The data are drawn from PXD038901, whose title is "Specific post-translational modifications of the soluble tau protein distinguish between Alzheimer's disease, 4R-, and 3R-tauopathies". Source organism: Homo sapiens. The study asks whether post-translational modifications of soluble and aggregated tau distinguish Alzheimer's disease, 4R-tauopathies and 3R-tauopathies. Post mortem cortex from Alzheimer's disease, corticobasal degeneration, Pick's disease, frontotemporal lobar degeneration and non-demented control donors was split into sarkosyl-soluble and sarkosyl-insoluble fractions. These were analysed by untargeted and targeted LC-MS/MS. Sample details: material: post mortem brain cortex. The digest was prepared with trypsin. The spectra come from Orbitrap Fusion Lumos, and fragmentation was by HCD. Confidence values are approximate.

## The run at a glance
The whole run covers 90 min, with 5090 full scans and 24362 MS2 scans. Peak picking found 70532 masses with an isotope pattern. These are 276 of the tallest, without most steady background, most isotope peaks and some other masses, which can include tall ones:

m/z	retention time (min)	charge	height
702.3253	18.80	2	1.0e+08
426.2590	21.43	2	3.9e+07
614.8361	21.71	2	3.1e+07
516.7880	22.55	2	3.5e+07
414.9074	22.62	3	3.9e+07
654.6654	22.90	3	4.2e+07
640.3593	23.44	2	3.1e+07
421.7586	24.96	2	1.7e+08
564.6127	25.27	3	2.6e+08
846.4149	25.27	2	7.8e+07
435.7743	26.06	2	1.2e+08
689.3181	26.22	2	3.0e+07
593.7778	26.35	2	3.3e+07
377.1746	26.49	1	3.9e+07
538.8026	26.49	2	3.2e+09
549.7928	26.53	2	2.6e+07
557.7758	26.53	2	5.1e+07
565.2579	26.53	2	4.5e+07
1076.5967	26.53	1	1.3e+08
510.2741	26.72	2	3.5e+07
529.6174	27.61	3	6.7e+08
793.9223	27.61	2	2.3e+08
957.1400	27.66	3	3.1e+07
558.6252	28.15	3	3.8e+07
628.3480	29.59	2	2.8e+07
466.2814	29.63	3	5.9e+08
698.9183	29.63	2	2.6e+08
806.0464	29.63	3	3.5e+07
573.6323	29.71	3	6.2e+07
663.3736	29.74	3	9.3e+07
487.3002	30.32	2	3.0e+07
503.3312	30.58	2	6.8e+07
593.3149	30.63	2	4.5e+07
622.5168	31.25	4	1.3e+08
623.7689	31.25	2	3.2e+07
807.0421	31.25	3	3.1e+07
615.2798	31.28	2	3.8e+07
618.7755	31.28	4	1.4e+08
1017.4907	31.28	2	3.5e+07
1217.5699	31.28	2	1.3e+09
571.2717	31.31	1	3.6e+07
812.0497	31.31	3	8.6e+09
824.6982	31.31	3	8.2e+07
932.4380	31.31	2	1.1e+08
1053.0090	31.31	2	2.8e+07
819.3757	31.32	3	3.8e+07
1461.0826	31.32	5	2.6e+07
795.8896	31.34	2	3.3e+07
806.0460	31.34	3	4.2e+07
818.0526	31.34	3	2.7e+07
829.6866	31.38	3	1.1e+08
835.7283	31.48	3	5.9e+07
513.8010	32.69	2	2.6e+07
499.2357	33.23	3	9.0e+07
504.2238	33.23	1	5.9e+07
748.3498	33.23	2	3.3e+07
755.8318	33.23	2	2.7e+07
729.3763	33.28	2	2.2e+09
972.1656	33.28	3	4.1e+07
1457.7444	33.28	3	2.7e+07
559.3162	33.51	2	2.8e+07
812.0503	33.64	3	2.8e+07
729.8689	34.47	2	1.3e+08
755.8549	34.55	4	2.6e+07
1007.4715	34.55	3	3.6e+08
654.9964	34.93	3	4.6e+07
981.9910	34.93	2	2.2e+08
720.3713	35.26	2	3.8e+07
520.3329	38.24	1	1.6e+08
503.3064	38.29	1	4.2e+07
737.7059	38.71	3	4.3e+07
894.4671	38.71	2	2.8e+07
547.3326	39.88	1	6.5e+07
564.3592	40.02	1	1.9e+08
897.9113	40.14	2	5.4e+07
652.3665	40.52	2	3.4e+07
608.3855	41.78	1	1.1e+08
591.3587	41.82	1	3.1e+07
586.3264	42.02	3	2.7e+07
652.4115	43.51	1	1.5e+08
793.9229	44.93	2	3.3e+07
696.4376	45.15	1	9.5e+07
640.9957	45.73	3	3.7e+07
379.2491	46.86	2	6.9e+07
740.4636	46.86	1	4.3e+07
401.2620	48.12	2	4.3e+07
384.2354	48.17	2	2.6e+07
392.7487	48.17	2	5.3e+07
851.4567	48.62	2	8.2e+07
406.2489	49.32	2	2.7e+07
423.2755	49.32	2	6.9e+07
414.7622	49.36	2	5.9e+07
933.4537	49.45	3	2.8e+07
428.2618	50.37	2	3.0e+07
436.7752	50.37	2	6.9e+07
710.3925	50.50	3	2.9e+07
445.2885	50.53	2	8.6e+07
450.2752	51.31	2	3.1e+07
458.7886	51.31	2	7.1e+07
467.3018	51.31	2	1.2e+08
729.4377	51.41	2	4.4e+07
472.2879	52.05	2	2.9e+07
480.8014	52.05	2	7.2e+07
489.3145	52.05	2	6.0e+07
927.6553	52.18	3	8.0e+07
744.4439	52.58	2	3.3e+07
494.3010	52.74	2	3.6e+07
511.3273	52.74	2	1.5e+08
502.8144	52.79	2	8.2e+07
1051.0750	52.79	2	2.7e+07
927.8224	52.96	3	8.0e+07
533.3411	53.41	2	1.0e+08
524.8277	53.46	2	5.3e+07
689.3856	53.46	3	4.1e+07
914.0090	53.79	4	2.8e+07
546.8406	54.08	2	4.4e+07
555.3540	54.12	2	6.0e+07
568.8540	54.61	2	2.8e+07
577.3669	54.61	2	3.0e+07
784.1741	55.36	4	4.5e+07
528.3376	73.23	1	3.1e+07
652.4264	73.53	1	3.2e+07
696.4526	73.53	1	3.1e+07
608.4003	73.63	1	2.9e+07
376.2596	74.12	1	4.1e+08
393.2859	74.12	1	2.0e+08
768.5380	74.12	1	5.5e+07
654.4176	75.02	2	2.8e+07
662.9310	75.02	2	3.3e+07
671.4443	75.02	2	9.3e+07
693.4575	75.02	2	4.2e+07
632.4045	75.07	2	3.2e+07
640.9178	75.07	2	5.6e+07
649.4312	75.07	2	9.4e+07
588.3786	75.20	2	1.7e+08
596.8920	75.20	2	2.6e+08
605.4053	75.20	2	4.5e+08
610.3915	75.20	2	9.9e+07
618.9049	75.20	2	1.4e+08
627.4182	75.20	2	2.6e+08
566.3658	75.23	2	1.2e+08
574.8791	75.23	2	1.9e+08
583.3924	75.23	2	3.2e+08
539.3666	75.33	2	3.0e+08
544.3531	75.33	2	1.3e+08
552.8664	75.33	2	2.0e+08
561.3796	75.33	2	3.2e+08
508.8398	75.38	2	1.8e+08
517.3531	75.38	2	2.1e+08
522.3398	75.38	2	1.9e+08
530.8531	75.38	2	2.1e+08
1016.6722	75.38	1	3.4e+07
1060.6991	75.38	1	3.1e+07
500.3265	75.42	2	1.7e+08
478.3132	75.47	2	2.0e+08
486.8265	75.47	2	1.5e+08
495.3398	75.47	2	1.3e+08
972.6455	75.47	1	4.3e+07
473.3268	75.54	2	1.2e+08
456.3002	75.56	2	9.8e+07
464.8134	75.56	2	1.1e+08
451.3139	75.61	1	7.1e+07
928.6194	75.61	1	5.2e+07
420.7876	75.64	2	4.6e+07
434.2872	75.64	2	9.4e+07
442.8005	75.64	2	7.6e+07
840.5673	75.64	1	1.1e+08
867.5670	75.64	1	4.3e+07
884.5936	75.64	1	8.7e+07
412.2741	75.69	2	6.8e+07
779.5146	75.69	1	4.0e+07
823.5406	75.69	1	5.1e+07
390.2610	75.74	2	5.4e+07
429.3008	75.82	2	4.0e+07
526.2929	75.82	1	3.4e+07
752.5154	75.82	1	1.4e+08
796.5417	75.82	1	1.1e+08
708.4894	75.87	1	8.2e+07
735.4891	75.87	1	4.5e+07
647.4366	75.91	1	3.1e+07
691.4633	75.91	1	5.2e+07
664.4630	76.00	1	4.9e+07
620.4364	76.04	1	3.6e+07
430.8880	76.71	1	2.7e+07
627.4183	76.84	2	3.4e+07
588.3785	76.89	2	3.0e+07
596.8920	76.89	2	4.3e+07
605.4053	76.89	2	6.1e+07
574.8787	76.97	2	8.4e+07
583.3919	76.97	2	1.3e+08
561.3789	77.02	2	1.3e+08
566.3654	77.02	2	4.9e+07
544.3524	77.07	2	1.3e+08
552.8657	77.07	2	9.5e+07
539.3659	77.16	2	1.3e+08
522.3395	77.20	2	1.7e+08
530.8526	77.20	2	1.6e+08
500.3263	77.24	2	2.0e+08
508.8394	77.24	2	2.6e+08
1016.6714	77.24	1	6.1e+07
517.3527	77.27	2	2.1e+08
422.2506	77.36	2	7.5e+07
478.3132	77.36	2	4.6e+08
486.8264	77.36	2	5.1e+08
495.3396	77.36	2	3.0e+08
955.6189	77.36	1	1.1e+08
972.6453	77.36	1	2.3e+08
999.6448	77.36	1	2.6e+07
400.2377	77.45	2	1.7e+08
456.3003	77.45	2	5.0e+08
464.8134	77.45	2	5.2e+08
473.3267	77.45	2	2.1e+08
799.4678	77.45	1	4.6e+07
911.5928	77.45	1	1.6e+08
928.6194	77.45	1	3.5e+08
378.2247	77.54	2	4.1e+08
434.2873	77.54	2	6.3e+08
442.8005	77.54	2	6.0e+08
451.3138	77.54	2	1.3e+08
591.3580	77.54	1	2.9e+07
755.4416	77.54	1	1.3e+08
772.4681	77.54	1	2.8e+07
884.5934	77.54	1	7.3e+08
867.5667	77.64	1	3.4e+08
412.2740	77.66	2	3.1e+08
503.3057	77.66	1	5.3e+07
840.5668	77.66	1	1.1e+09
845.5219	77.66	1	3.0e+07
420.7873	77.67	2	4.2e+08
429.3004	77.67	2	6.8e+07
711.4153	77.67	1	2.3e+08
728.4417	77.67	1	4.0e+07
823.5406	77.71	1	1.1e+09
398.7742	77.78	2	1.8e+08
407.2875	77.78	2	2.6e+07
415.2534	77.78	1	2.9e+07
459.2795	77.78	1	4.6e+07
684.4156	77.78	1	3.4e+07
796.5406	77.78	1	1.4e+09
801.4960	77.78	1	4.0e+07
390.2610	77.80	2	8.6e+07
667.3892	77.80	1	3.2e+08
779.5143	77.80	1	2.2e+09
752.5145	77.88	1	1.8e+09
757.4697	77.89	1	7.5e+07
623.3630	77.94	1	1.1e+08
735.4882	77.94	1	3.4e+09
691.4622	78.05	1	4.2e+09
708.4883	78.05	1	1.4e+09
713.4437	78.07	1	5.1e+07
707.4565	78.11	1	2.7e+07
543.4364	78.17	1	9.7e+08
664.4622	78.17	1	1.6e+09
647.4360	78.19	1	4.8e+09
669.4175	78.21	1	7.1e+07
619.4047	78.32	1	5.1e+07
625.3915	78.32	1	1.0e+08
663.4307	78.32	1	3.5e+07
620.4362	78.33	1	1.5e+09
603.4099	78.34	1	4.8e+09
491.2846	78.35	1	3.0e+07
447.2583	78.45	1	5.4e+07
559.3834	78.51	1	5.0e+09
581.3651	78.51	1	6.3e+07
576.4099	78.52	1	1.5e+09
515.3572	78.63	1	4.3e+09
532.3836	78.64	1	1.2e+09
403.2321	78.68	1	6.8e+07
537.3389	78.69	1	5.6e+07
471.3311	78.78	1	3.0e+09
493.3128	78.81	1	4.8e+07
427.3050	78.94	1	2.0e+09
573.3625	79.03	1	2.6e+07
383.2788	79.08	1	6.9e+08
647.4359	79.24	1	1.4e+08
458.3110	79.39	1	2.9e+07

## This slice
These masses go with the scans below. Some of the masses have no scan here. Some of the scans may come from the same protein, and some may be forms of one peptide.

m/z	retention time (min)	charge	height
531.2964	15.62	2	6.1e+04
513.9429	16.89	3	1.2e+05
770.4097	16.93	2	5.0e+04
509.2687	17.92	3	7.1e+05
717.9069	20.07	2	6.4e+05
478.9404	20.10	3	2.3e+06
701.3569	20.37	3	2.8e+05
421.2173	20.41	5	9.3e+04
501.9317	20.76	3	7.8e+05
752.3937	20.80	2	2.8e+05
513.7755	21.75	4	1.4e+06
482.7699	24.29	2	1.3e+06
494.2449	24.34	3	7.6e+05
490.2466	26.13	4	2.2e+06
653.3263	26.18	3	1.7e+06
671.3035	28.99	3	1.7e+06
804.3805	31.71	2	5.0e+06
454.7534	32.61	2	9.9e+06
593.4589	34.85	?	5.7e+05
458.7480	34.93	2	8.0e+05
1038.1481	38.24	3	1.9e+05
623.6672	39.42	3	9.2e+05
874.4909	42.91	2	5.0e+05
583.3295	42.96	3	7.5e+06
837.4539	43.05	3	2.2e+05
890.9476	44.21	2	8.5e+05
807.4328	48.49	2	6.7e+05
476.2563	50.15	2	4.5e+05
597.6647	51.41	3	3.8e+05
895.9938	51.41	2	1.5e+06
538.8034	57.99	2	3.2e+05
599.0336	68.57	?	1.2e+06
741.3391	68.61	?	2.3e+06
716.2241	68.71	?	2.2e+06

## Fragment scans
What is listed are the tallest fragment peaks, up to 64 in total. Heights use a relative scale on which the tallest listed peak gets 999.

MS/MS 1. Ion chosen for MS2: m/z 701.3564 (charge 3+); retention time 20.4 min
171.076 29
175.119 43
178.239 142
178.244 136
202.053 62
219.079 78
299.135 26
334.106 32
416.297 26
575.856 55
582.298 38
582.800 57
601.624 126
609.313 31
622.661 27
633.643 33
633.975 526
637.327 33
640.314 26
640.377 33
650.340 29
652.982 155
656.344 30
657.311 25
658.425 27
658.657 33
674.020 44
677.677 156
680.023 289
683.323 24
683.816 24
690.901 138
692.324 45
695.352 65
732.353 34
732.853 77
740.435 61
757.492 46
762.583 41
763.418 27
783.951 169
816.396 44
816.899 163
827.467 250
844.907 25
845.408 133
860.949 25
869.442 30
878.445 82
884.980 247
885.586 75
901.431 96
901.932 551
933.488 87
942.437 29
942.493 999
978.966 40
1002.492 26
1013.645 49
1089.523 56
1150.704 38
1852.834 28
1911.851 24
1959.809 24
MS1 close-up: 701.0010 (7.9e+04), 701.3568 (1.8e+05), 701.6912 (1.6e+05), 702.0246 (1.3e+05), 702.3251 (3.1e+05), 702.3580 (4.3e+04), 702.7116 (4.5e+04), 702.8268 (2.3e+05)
Proposed peptide: AM[+15.9949]DDSSVTEHQKVELLRK, 99%
From: Carnitine O-acetyltransferase (CRAT, P43155)
Annotation:
mz,ion
942.493,y16++
680.023,parent-CH4SO+++
827.467,y14++
884.980,y15++
783.951,y13++
677.677,y17+++
690.901,y11++
933.488,y16-H2O++
219.079,b2
885.586,y7
695.352,parent-H2O+++
740.435,y12++
575.856,y9++
1013.645,y8
757.492,y6
1150.704,y9
640.377,y10++
334.106,b3
658.425,y5
416.297,y3

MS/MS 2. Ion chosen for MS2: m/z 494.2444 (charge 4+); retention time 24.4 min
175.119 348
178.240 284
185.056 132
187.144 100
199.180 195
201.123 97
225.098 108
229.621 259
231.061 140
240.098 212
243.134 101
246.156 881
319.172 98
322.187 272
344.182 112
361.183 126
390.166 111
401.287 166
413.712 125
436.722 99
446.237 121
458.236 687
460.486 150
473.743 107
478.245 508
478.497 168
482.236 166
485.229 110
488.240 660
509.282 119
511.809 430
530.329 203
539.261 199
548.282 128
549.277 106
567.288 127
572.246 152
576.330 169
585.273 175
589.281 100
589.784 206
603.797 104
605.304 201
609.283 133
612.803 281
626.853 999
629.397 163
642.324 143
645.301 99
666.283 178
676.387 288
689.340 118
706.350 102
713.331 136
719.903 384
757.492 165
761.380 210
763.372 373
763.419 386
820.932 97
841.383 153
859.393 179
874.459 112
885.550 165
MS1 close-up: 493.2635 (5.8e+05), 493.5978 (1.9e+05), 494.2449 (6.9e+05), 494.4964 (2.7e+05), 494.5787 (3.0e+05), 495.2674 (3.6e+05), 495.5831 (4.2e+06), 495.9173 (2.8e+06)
Compared with scan 1, this peptide measures about 128.10 Da lighter. Moved by the same mass, divided by the ion's charge: scan 1's y5 to 530.329 (y4 here), y6 to 629.397 (y5 here), y7 to 757.492 (y6 here), y8 to 885.550 (y7 here), y9++ to 511.809 (y8++ here).
Proposed peptide: AM[+15.9949]DDSSVTEHQKVELLR, 99%
From: Carnitine O-acetyltransferase (CRAT, P43155)
Annotation:
mz,ion
626.853,y10++
478.245,parent-CH4SO++++
511.809,y8++
763.419,y13++
719.903,y12++
175.119,y1
676.387,y11++
530.329,y4
576.330,y9++
478.497,parent-CH4SO++++ M+1
401.287,y3
885.550,y7
757.492,y6
629.397,y5
509.282,y13+++
820.932,y14++
Probable co-eluting peptide: QQEGFKGTFPDAR, 3+, precursor 494.24. Ions: y2 246.156, y3 361.183, y4 458.236, y5 605.304, y6 706.350, y7 763.372

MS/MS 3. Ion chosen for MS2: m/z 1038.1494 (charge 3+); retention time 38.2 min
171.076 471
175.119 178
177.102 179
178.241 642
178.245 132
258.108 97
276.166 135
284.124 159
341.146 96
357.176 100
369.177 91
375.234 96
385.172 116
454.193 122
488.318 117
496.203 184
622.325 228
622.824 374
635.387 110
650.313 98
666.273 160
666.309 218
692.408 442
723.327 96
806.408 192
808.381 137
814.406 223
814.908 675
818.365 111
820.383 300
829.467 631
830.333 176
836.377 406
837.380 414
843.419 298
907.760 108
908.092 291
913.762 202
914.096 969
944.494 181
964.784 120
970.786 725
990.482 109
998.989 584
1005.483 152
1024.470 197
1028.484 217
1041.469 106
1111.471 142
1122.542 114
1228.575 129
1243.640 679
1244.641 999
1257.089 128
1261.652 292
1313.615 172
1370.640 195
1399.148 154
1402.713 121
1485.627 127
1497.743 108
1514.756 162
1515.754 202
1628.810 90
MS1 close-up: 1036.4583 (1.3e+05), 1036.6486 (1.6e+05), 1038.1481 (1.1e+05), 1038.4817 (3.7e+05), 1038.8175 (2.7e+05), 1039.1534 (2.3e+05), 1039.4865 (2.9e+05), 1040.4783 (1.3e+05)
Proposed peptide: GFP[+15.9949]GPP[+15.9949]GPDGLP[+15.9949]GSM[+15.9949]GP[+15.9949]P[+15.9949]GTP[+15.9949]SVDHGFLVTR, 30%
From: Collagen alpha-1(IV) chain (COL4A1, P02462), if the peptide is right
Annotation:
mz,ion
1244.641,y11 M+1
1243.640,y11
829.467,y7
692.408,y6
622.325,y11++
814.406,y15++
1515.754,y14 M+1
1024.470,b11
944.494,y8
177.102,a2
175.119,y1
1514.756,y14
284.124,int. GP[+15.9949]P[+15.9949]
276.166,y2
1485.627,b16
488.318,y4
385.172,int. P[+15.9949]P[+15.9949]GT
635.387,y5
1497.743,y14-NH3
258.108,int. P[+15.9949]GS
341.146,int. GP[+15.9949]P[+15.9949]G
375.234,y3

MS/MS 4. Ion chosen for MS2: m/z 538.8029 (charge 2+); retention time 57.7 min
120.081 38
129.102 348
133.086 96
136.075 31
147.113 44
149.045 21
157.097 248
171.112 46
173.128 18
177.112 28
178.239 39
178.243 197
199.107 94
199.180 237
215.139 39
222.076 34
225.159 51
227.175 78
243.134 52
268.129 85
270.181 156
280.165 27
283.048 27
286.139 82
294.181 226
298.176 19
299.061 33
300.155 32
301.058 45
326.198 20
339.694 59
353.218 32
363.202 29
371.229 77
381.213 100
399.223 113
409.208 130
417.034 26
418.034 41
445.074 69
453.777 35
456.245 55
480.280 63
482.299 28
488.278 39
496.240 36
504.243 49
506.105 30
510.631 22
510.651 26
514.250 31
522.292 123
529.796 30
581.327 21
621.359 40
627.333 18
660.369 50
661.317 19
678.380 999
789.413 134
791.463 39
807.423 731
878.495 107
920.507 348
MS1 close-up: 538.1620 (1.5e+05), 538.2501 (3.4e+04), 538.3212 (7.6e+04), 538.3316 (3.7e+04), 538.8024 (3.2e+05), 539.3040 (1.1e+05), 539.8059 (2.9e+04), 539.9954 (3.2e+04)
Proposed peptide: [+43.0058]-LIEGVLDFK, 85%
From: Carnitine O-acetyltransferase (CRAT, P43155)
Annotation:
mz,ion
678.380,y6
807.423,y7
129.102,a1
920.507,y8
157.097,b1
294.181,y2
270.181,b2
789.413,y7-H2O
409.208,y3
522.292,y4
399.223,b3
381.213,b3-H2O
268.129,int. EGV-H2O
286.139,int. EGV
371.229,a3
339.694,y6++
456.245,b4
243.134,int. IE
660.369,y6-H2O
147.113,y1
621.359,y5
215.139,int. IE-CO
120.081,imm(F)
300.155,int. IEG
529.796,parent-H2O++

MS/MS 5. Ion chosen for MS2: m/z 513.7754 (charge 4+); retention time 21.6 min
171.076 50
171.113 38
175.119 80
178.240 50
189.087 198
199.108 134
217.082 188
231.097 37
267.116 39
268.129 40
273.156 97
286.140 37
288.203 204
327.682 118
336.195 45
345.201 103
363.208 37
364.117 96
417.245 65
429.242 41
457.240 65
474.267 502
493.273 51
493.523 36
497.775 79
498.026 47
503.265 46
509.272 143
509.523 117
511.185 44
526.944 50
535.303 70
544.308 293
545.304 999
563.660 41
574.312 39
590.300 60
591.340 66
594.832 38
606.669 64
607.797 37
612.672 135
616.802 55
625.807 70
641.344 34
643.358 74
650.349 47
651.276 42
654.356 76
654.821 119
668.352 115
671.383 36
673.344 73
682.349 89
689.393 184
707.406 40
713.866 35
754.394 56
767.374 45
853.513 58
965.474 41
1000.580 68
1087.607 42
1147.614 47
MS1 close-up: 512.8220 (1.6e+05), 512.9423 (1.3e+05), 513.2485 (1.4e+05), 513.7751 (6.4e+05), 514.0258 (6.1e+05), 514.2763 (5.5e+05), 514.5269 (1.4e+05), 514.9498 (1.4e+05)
Proposed peptide: unknown

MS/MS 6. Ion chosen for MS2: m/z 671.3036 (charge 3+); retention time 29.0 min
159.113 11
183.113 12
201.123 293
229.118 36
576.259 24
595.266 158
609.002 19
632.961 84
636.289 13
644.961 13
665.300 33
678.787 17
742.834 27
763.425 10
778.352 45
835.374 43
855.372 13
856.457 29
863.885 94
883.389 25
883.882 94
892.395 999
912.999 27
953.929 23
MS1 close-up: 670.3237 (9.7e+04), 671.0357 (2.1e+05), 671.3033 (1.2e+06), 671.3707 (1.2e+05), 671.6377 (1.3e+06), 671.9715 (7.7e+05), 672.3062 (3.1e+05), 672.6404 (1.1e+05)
Proposed peptide: none found

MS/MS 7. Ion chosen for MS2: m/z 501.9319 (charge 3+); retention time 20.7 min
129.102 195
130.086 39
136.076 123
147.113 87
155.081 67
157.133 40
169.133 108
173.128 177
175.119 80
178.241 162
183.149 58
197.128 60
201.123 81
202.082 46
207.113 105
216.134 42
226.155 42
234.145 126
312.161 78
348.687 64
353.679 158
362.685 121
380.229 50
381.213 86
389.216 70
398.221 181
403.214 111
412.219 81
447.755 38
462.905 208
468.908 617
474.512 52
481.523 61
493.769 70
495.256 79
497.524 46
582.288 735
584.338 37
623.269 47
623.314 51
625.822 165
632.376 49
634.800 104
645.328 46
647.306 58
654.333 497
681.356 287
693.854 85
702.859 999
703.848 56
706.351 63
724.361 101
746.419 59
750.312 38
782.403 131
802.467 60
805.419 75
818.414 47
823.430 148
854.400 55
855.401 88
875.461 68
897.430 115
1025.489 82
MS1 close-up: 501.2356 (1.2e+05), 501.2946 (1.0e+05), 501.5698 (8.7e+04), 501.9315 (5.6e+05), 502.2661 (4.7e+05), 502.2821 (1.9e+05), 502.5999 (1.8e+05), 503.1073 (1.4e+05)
Proposed peptide: VPGPKQDTVSNFSK, 99%
From: Carnitine O-acetyltransferase (CRAT, P43155)
Annotation:
mz,ion
702.859,y13++
582.288,y5
468.908,y13+++
654.333,y12++
681.356,y6
129.102,y1-H2O
173.128,int. TV-CO
625.822,y11++
823.430,b8
782.403,y7
234.145,y2
897.430,y8
403.214,b8-H2O++
169.133,a2
147.113,y1
381.213,y3
693.854,y13-H2O++
1025.489,y9
201.123,int. TV
412.219,b8++
495.256,y4
805.419,b8-H2O
155.081,int. PG
197.128,b2
623.314,int. PGPKQD
380.229,int. PGPK
645.328,y12-H2O++
202.082,int. SN
216.134,y2-H2O
226.155,a3
130.086,y1-NH3

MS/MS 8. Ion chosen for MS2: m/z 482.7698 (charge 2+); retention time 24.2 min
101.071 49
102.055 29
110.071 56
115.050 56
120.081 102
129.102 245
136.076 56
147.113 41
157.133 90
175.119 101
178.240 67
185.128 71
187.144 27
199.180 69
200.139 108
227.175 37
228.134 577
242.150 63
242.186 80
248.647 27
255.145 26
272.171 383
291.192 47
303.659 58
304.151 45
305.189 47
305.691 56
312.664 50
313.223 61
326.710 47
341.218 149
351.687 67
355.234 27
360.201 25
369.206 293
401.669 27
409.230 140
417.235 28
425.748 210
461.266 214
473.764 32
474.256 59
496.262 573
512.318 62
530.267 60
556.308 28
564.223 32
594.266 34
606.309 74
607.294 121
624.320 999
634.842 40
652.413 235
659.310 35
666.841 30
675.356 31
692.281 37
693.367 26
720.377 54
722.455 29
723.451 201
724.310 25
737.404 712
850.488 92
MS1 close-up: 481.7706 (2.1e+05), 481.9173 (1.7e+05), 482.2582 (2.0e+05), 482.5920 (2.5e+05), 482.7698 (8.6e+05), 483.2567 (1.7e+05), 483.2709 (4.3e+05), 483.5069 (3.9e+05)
Proposed peptide: [+43.0058]-ALLQSHPR, 90%
From: Carnitine O-acetyltransferase (CRAT, P43155)
Annotation:
mz,ion
624.320,y5
737.404,y6
228.134,b2
496.262,y4
272.171,y2
369.206,y6++
425.748,y7++
341.218,b3
409.230,y3
607.294,y5-NH3
200.139,a2
175.119,y1
850.488,y7
606.309,y5-H2O
199.180,int. LL-CO
242.150,int. LQ
313.223,a3
474.256,parent-NH3++
303.659,y5-H2O++
115.050,b1
110.071,imm(H)
720.377,y6-NH3
312.664,y5++
101.071,imm(Q)
304.151,y5-NH3++
227.175,int. LL
473.764,parent-H2O++
675.356,b6-H2O
417.235,y7-NH3++
556.308,b5
355.234,int. LLQ
255.145,y2-NH3
693.367,b6
360.201,y6-H2O++

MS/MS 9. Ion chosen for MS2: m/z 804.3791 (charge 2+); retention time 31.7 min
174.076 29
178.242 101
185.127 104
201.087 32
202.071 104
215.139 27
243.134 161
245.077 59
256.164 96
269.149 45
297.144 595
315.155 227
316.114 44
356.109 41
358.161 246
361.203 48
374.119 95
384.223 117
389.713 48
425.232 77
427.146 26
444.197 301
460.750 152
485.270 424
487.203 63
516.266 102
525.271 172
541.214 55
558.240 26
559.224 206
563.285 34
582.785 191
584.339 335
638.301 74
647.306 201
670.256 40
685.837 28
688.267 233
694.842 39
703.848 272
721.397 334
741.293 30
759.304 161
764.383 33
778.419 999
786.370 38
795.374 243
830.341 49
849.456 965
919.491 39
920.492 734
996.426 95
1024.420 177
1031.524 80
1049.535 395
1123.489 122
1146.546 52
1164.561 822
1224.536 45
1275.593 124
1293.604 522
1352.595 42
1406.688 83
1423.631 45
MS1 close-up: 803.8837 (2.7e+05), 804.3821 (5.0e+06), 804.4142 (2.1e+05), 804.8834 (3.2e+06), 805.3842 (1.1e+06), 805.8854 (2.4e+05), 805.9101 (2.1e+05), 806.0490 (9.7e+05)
Proposed peptide: unidentified

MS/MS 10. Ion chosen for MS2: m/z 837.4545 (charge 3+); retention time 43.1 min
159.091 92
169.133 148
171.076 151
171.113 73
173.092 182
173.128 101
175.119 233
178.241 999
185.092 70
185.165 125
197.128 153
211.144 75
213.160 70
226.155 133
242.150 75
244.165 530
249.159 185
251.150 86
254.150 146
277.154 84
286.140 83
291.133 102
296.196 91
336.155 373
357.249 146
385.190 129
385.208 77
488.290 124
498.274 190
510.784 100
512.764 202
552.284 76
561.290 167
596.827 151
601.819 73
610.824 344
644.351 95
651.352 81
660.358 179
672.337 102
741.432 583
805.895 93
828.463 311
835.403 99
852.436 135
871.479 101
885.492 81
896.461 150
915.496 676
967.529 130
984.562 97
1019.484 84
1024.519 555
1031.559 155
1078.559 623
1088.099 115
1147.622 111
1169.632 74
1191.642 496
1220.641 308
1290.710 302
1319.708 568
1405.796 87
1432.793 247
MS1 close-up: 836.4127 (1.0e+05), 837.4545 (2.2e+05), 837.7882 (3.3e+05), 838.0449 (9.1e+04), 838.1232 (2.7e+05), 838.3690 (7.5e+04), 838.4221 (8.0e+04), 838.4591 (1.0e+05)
Proposed peptide: TAYLQYRQPVVIYSSPGVMLPK, 99%
From: Carnitine O-acetyltransferase (CRAT, P43155)
Annotation:
mz,ion
915.496,y9
1078.559,y10
741.432,y7
1319.708,b11
1024.519,b8
244.165,y2
1191.642,y11
336.155,b3
610.824,b10++
828.463,y8
1220.641,b10
1290.710,y12
1432.793,b12
512.764,b8++
498.274,int. PGVML
249.159,int. YL-CO
173.092,b2
660.358,b11++
561.290,b9++
1031.559,y18++
197.128,int. PV
896.461,b7
169.133,int. PV-CO
357.249,y3
254.150,int. PGV
226.155,y2-H2O
967.529,y17++
385.190,int. PGVM
185.165,int. VI-CO
488.290,y4
1088.099,y19++
296.196,int. PVV
277.154,int. YL
651.352,b11-H2O++
552.284,b9-H2O++
242.150,int. LQ
211.144,int. LP
1169.632,y20++
601.819,b10-H2O++
185.092,int. SP
213.160,int. VI

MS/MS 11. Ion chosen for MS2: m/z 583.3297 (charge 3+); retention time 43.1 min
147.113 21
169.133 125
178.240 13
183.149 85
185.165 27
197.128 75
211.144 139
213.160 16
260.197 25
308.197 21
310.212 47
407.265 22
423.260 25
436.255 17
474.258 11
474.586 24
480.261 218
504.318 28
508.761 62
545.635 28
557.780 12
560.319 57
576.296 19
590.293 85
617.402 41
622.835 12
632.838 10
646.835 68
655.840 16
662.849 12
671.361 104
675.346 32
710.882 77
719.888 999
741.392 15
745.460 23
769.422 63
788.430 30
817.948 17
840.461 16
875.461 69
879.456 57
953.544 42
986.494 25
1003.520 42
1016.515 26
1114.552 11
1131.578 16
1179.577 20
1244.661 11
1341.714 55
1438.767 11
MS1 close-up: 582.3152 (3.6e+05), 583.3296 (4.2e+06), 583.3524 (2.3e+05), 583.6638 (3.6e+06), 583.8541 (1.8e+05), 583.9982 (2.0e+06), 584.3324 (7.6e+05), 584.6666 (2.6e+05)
Proposed peptide: LPVPPLQQSLDHYLK, 99%
From: Carnitine O-acetyltransferase (CRAT, P43155)
Annotation:
mz,ion
719.888,y12++
480.261,y12+++
211.144,b2
169.133,int. PV-CO
671.361,y11++
183.149,a2
710.882,y12-H2O++
197.128,int. PV
875.461,y7
769.422,y13++
560.319,y4
1341.714,y11
310.212,b3
1003.520,y8
617.402,b6
675.346,y5
788.430,y6
504.318,b5
545.635,y14+++
986.494,y8-NH3
260.197,y2
423.260,y3
745.460,b7
407.265,b4
308.197,int. PPL
147.113,y1
817.948,y14++
436.255,int. PPLQ
1131.578,y9
557.780,y9-NH3++
622.835,y10++
662.849,y11-NH3++
1114.552,y9-NH3
1438.767,y12
1244.661,y10

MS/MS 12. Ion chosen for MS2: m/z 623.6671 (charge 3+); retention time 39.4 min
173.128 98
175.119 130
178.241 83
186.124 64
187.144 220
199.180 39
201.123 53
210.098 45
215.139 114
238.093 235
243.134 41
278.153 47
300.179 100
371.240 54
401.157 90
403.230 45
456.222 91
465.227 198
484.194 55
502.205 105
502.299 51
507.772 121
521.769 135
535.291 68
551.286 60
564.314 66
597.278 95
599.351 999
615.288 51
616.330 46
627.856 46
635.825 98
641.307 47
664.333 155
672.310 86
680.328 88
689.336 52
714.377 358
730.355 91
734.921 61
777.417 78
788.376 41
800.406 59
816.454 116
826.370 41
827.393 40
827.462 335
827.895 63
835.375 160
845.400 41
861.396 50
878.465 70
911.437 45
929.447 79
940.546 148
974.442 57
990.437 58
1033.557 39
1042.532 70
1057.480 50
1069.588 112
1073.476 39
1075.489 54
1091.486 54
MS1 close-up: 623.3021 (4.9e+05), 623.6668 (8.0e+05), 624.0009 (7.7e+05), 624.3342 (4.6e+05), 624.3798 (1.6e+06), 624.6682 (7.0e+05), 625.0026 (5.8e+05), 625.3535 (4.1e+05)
Proposed peptide: [+43.0058]-GHYTIGKEIIDPVLDR, 85%
From: Tubulin alpha-4A chain (TUBA4A, P68366)
Annotation:
mz,ion
599.351,y5
714.377,y6
827.462,y7
238.093,b2
187.144,int. TI-CO
465.227,b8++
940.546,y8
521.769,b9++
175.119,y1
816.454,y14++
215.139,int. TI
1069.588,y9
502.205,b4
300.179,y5++
635.825,b11++
597.278,b5-H2O
456.222,b8-H2O++
401.157,b3
672.310,b6
929.447,b8
1042.532,b9
186.124,int. GK
734.921,y13++
800.406,b7
484.194,b4-H2O
615.288,b5
502.299,y4
627.856,y11++
403.230,y3
911.437,b8-H2O
210.098,a2
243.134,int. EI

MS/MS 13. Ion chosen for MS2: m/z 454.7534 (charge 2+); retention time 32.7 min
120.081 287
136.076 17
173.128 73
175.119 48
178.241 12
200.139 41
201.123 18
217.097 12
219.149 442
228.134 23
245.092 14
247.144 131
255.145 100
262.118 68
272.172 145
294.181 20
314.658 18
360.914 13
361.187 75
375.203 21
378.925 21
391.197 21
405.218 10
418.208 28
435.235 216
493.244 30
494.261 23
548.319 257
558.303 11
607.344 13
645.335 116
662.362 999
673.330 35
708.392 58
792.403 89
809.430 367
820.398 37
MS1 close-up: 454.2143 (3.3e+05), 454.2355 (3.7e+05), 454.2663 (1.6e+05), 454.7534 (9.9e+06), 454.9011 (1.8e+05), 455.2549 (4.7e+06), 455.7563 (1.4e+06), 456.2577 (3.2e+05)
Proposed peptide: VFNLYPR, 99%
From: Dihydropyrimidinase-related protein 2 (DPYSL2, Q16555)
Annotation:
mz,ion
662.362,y5
219.149,a2
809.430,y6
120.081,imm(F)
548.319,y4
435.235,y3
272.172,y2
247.144,b2
645.335,y5-NH3
255.145,y2-NH3
792.403,y6-NH3
361.187,b3
262.118,int. FN
175.119,y1
200.139,int. NL-CO
418.208,y3-NH3
228.134,int. NL
391.197,int. NLY
375.203,int. FNL
136.076,imm(Y)
405.218,y6++

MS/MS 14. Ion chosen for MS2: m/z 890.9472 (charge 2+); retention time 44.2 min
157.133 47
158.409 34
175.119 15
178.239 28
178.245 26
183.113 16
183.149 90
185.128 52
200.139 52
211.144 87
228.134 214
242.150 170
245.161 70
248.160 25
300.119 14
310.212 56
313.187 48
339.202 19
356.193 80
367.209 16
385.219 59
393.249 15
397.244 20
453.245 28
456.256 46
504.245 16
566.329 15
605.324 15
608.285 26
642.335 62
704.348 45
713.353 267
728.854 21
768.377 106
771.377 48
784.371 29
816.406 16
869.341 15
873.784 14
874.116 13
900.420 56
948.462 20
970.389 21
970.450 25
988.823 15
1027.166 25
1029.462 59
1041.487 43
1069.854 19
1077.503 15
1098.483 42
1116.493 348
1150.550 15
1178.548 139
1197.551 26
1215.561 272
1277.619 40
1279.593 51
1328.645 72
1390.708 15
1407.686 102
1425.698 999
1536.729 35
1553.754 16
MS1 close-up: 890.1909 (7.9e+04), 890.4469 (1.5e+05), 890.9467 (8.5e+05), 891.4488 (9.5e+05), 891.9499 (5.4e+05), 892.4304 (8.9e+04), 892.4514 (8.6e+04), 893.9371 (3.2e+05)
Proposed peptide: [+43.0058]-ALQPIVSEEEWAHTK, 85%
From: Carnitine O-acetyltransferase (CRAT, P43155)
Annotation:
mz,ion
1425.698,y12
1116.493,y9
1215.561,y10
713.353,y12++
228.134,b2
242.150,int. LQ
768.377,y13-H2O++
1407.686,y12-H2O
183.149,int. PI-CO
211.144,int. PI
356.193,b3
1328.645,y11
642.335,y5
385.219,y3
1029.462,y8
310.212,int. PIV
900.420,y7
200.139,a2
771.377,y6
456.256,y4
704.348,y12-H2O++
1098.483,y9-H2O
1536.729,y13-NH3
453.245,b4
1197.551,y10-H2O
608.285,y10++
248.160,y2
397.244,int. PIVS
339.202,int. LQP
367.209,y3-H2O
1553.754,y13
566.329,b5

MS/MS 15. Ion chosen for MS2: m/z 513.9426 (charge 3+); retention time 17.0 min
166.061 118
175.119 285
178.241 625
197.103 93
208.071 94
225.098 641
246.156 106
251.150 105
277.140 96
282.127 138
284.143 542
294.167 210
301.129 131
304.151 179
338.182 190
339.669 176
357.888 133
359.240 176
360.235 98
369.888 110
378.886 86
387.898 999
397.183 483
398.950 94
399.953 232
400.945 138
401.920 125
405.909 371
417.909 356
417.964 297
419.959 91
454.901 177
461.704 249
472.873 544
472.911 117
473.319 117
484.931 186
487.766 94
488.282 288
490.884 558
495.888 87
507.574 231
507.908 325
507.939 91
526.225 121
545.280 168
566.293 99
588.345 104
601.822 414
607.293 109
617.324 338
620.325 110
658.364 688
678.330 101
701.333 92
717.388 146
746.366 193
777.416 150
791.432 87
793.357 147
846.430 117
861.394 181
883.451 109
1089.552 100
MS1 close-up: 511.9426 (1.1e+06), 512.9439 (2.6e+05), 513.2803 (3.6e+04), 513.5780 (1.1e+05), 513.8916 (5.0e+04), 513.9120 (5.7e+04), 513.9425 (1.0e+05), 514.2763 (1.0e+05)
Proposed peptide: SHIIDKEEDIGKR, 99%
From: Calcium-independent phospholipase A2-gamma (PNPLA8, Q9NP80)
Annotation:
mz,ion
658.364,y11++
225.098,b2
601.822,y10++
175.119,y1
338.182,b3
484.931,y12+++
545.280,y9++
717.388,y6
473.319,y4
846.430,y7
588.345,y5
1089.552,y9
566.293,b5
360.235,y3
487.766,y8++
197.103,a2
507.939,parent-H2O+++
Probable co-eluting peptide: HRPSEADEEELAR, 3+, precursor 513.58. Ions: y2 246.156, b2 294.167, y3 359.240, y4 488.282, b5 607.293, y5 617.324, b6 678.330, y6 746.366, b7 793.357, y7 861.394

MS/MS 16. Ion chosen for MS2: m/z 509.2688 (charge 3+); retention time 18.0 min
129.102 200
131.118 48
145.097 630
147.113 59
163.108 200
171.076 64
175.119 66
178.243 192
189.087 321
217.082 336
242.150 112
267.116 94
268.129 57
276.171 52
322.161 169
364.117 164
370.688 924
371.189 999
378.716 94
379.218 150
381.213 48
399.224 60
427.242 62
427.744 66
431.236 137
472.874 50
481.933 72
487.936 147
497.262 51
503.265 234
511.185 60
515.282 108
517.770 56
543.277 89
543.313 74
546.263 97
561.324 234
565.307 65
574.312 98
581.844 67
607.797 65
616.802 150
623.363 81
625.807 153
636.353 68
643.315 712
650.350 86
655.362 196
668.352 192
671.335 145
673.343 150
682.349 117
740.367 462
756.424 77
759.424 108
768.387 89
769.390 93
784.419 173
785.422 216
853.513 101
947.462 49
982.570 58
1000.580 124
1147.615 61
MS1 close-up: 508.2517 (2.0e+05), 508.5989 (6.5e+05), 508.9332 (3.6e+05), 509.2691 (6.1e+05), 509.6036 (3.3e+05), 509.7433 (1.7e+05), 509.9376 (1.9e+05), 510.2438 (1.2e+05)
Proposed peptide: none found

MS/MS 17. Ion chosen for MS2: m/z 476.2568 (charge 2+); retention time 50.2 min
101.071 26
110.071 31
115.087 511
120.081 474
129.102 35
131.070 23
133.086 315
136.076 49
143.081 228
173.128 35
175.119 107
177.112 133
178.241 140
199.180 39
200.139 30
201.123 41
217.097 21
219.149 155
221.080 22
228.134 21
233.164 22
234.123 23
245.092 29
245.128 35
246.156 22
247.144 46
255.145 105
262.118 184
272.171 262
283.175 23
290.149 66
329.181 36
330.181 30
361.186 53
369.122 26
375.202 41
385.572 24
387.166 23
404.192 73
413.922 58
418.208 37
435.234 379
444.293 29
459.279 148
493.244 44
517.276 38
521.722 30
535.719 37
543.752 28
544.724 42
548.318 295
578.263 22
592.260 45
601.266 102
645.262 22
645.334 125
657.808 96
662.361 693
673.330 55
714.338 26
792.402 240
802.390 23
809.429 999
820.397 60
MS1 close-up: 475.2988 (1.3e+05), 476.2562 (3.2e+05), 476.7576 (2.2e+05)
Against scan 13, the neutral mass is about 43.01 Da heavier. Shared peaks include scan 13's y1, y2, y3, y4, y5 and y6. Moved by the same mass: that scan's b2 to 290.149, b3 to 404.192.
Proposed peptide: [+43.0058]-VFNLYPR, 85%
From: Dihydropyrimidinase-related protein 2 (DPYSL2, Q16555)
Annotation:
mz,ion
809.429,y6
662.361,y5
115.087,a1
120.081,imm(F)
435.234,y3
548.318,y4
272.171,y2
792.402,y6-NH3
143.081,b1
262.118,int. FN
645.334,y5-NH3
175.119,y1
255.145,y2-NH3
404.192,b3
290.149,b2
136.076,imm(Y)
375.202,int. FNL
517.276,b4
418.208,y3-NH3
200.139,int. NL-CO
234.123,int. FN-CO
387.166,b3-NH3
228.134,int. NL

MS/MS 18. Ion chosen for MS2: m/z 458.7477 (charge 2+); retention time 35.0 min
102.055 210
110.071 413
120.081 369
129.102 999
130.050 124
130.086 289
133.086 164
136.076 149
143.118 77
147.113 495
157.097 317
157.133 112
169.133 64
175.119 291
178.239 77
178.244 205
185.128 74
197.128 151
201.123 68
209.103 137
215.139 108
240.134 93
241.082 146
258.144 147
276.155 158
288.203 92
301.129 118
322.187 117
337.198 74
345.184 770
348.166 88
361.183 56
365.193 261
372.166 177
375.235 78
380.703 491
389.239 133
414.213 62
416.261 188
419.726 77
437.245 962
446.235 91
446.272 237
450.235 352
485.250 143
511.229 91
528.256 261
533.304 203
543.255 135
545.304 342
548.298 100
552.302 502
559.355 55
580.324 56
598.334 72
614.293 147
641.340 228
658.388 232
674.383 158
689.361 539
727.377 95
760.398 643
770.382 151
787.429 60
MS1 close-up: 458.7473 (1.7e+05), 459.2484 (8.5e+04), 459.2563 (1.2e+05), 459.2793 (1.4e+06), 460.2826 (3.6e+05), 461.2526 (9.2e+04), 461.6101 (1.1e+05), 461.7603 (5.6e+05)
Proposed peptide: [+43.0058]-LAHYLEK, 85%
From: Carnitine O-acetyltransferase (CRAT, P43155)
Annotation:
mz,ion
129.102,a1
345.184,y5++
760.398,y6
689.361,y5
552.302,y4
147.113,y1
380.703,y6++
110.071,imm(H)
450.235,parent-NH3++
157.097,b1
130.086,y1-NH3
365.193,b3
528.256,b4
641.340,b5
102.055,imm(E)
372.166,int. AHY
276.155,y2
770.382,b6
136.076,imm(Y)
258.144,y2-H2O
485.250,int. AHYL
209.103,int. AH
543.255,int. HYLE
389.239,y3
301.129,int. HY
337.198,a3
414.213,int. HYL

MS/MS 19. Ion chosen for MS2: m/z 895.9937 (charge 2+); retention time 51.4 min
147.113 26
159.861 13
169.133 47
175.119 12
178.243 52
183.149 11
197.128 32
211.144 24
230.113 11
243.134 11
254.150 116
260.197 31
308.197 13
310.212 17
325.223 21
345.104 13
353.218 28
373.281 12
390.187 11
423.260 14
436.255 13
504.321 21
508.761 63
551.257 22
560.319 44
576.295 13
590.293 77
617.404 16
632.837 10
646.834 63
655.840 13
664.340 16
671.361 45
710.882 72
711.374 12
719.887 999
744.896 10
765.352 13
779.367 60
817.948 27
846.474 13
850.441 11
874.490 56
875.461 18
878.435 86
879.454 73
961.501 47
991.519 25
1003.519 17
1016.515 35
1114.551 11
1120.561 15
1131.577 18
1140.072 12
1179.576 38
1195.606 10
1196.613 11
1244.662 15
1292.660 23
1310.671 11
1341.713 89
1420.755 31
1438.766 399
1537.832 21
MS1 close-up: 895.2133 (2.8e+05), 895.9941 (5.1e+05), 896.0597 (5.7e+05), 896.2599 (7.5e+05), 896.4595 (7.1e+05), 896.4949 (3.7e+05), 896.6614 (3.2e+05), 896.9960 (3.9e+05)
Against scan 11, the neutral mass is about 43.01 Da heavier. Recurring here: scan 11's y8, y9, y10, y11, y11++, y12, y12++ and y14++. Moved by the same mass: scan 11's b2 to 254.150, b3 to 353.218.
Proposed peptide: [+43.0058]-LPVPPLQQSLDHYLK, 90%
From: Carnitine O-acetyltransferase (CRAT, P43155)
Annotation:
mz,ion
719.887,y12++
1438.766,y12
254.150,b2
1341.713,y11
710.882,y12-H2O++
169.133,int. PV-CO
671.361,y11++
560.319,y4
197.128,int. PV
1420.755,y12-H2O
260.197,y2
353.218,b3
817.948,y14++
147.113,y1
211.144,int. PL
1537.832,y13
325.223,a3
504.321,int. PVPPL
875.461,y7
1131.577,y9
1003.519,y8
1244.662,y10
423.260,y3
308.197,int. PPL
436.255,int. PPLQ
711.374,y12-NH3++
1114.551,y9-NH3
183.149,int. PL-CO

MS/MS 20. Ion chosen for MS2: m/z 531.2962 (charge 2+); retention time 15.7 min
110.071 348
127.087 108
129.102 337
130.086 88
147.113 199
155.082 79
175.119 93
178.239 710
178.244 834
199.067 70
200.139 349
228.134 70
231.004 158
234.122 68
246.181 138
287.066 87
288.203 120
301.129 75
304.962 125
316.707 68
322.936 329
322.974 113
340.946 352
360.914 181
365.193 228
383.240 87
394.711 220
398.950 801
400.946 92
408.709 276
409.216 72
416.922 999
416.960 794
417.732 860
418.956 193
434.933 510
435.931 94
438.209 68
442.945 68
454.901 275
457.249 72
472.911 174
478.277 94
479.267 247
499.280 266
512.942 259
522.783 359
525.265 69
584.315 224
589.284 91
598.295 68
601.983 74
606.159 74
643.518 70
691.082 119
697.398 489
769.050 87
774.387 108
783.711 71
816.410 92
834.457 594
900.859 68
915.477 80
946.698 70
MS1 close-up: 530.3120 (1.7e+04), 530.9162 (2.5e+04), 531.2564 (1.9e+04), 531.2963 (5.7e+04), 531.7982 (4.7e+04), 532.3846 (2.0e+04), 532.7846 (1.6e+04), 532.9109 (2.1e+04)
Proposed peptide: NLHLNSHVK, 99%
From: 5-taurinomethyluridine-[tRNA] synthase subunit MTO1, mitochondrial (MTO1, Q9Y2Z2)
Annotation:
mz,ion
417.732,y7++
834.457,y7
697.398,y6
522.783,parent-NH3++
200.139,a2
110.071,imm(H)
129.102,y1-H2O
408.709,b7++
365.193,b3
584.315,y5
147.113,y1
246.181,y2
478.277,b4
816.410,b7
130.086,y1-NH3
383.240,y3
915.477,b8
409.216,y7-NH3++
228.134,b2
438.209,int. NSHV

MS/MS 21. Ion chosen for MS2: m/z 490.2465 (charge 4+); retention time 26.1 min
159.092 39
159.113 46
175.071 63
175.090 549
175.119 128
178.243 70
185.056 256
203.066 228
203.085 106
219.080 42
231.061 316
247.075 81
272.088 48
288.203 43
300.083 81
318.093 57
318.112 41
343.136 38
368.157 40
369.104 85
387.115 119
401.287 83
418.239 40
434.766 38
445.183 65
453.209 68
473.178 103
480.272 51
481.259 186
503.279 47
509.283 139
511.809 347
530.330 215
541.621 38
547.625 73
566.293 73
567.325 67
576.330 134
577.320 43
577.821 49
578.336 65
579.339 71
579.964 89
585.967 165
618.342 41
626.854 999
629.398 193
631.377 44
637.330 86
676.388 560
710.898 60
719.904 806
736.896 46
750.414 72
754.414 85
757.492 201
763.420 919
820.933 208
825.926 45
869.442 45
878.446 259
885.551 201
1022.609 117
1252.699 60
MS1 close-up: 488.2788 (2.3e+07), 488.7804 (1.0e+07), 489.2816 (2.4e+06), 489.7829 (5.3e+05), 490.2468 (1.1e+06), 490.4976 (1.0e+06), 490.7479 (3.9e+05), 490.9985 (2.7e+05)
Against scan 2, the neutral mass is about 15.99 Da lighter. Shared peaks include that scan's y8++, y9++, y10++, y11++, y12++, y13++, y13+++ and y14++.
Proposed peptide: AMDDSSVTEHQKVELLR, 99%
From: Carnitine O-acetyltransferase (CRAT, P43155)
Annotation:
mz,ion
626.854,y10++
763.420,y13++
719.904,y12++
676.388,y11++
175.090,a2
511.809,y8++
231.061,int. DD
878.446,y15++
185.056,int. DS-H2O
203.066,int. DS
530.330,y4
820.933,y14++
885.551,y7
757.492,y6
629.398,y5
585.967,y15+++
509.283,y13+++
576.330,y9++
175.119,y1
1022.609,y8
203.085,b2
754.414,y13-H2O++
401.287,y3
247.075,int. MD
300.083,int. DDS-H2O
547.625,y14+++
567.325,y9-H2O++
175.071,int. SS
1252.699,y10
710.898,y12-H2O++
318.093,int. DDS
480.272,y12+++
869.442,y15-H2O++
288.203,y2
219.080,int. MD-CO
618.342,y10-NH3++
318.112,b3
368.157,int. TEH
418.239,y10+++
434.766,y7-NH3++

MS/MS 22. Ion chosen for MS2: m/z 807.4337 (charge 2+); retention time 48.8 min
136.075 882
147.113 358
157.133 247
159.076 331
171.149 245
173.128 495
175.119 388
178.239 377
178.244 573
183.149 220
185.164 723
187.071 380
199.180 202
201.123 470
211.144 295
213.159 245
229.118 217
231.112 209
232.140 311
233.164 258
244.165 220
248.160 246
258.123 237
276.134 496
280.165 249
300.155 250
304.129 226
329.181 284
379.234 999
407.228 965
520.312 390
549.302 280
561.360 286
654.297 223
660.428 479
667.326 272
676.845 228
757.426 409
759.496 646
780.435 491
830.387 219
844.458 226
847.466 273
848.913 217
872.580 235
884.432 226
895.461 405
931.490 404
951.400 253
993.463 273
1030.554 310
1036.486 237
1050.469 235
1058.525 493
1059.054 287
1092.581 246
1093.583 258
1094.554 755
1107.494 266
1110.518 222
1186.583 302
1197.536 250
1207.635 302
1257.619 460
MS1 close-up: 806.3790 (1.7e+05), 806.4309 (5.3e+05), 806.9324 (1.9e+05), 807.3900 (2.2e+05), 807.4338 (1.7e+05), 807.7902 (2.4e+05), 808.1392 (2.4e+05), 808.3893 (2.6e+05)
Proposed peptide: [-17.0265]-QPVVIYSSPGVM[+15.9949]LPK, 99%
From: Carnitine O-acetyltransferase (CRAT, P43155)
Annotation:
mz,ion
379.234,a4
407.228,b4
136.075,imm(Y)
1094.554,y10
1257.619,b12
757.426,y7
931.490,y9
520.312,b5
147.113,y1
1030.554,y10-CH4SO
1207.635,y11
280.165,a3
844.458,y8
244.165,y2

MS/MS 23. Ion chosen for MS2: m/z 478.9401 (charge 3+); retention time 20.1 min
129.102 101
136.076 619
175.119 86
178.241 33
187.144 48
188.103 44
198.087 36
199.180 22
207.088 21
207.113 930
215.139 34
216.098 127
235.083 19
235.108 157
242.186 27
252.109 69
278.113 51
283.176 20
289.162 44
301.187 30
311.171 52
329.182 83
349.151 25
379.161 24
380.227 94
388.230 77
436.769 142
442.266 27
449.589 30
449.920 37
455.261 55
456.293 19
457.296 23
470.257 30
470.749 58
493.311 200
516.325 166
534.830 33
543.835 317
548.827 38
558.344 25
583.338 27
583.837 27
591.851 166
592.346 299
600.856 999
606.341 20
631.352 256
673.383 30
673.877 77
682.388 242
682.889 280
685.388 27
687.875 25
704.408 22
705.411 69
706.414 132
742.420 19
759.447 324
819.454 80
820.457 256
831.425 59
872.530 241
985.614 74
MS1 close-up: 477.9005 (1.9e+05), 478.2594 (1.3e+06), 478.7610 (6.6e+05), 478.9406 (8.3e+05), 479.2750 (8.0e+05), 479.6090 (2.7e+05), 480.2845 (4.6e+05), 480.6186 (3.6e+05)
Proposed peptide: AYNTLIKDKVNR, 99%
From: Carnitine O-acetyltransferase (CRAT, P43155)
Annotation:
mz,ion
600.856,y10++
207.113,a2
136.076,imm(Y)
759.447,y6
543.835,y9++
592.346,y10-NH3++
682.889,y11++ M+1
631.352,y5
682.388,y11++
872.530,y7
493.311,y8++
516.325,y4
591.851,y10-H2O++
235.108,b2
436.769,y7++
216.098,int. NT
380.227,y6++
175.119,y1
329.182,int. NTL
388.230,y3
673.877,y11-NH3++
985.614,y8
455.261,y11+++
311.171,int. NTL-H2O
278.113,int. YN
187.144,int. TL-CO
188.103,int. NT-CO
289.162,y2
198.087,int. NT-H2O
215.139,int. TL
534.830,y9-H2O++
673.383,y11-H2O++
242.186,int. IK
442.266,int. NTLI
349.151,b3
379.161,int. YNT
742.420,y6-NH3

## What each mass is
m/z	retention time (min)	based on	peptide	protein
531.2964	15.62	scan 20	NLHLNSHVK	MTO1
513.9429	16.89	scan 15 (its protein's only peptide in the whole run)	SHIIDKEEDIGKR	PNPLA8 (rests on one peptide)
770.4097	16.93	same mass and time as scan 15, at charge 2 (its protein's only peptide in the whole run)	SHIIDKEEDIGKR	PNPLA8 (rests on one peptide)
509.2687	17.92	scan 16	not assigned	-
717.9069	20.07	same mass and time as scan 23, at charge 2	AYNTLIKDKVNR	CRAT
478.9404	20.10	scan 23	AYNTLIKDKVNR	CRAT
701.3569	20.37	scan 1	AM[+15.9949]DDSSVTEHQKVELLRK	CRAT
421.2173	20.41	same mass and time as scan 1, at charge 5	AM[+15.9949]DDSSVTEHQKVELLRK	CRAT
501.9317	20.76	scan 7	VPGPKQDTVSNFSK	CRAT
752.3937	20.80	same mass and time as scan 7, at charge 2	VPGPKQDTVSNFSK	CRAT
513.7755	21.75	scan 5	not assigned	-
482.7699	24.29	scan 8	[+43.0058]-ALLQSHPR	CRAT
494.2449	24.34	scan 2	AM[+15.9949]DDSSVTEHQKVELLR	CRAT
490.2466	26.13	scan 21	AMDDSSVTEHQKVELLR	CRAT
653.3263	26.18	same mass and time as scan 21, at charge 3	AMDDSSVTEHQKVELLR	CRAT
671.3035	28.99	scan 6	not assigned	-
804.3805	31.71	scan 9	not assigned	-
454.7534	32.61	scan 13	VFNLYPR	DPYSL2
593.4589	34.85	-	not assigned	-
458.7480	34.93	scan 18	[+43.0058]-LAHYLEK	CRAT
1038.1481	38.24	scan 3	GFP[+15.9949]GPP[+15.9949]GPDGLP[+15.9949]GSM[+15.9949]GP[+15.9949]P[+15.9949]GTP[+15.9949]SVDHGFLVTR (only a guess)	COL4A1, if the peptide is right
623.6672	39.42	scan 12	[+43.0058]-GHYTIGKEIIDPVLDR	TUBA4A
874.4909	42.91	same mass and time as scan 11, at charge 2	LPVPPLQQSLDHYLK	CRAT
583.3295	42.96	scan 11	LPVPPLQQSLDHYLK	CRAT
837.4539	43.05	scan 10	TAYLQYRQPVVIYSSPGVMLPK	CRAT
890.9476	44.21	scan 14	[+43.0058]-ALQPIVSEEEWAHTK	CRAT
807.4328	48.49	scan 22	[-17.0265]-QPVVIYSSPGVM[+15.9949]LPK	CRAT
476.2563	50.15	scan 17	[+43.0058]-VFNLYPR	DPYSL2
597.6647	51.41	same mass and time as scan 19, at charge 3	[+43.0058]-LPVPPLQQSLDHYLK	CRAT
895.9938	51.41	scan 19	[+43.0058]-LPVPPLQQSLDHYLK	CRAT
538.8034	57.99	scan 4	[+43.0058]-LIEGVLDFK	CRAT
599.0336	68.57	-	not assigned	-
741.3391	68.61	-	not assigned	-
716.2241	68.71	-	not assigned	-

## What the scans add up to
- Scans 1, 2, 4, 7, 8, 10, 11, 14, 18, 19, 21, 22 and 23: 11 peptides of Carnitine O-acetyltransferase (CRAT, P43155). These scans cover residues 38-67, 105-126, 142-150, 182-195, 262-273, 481-498, 603-609 and 616-623 of its 626 residues.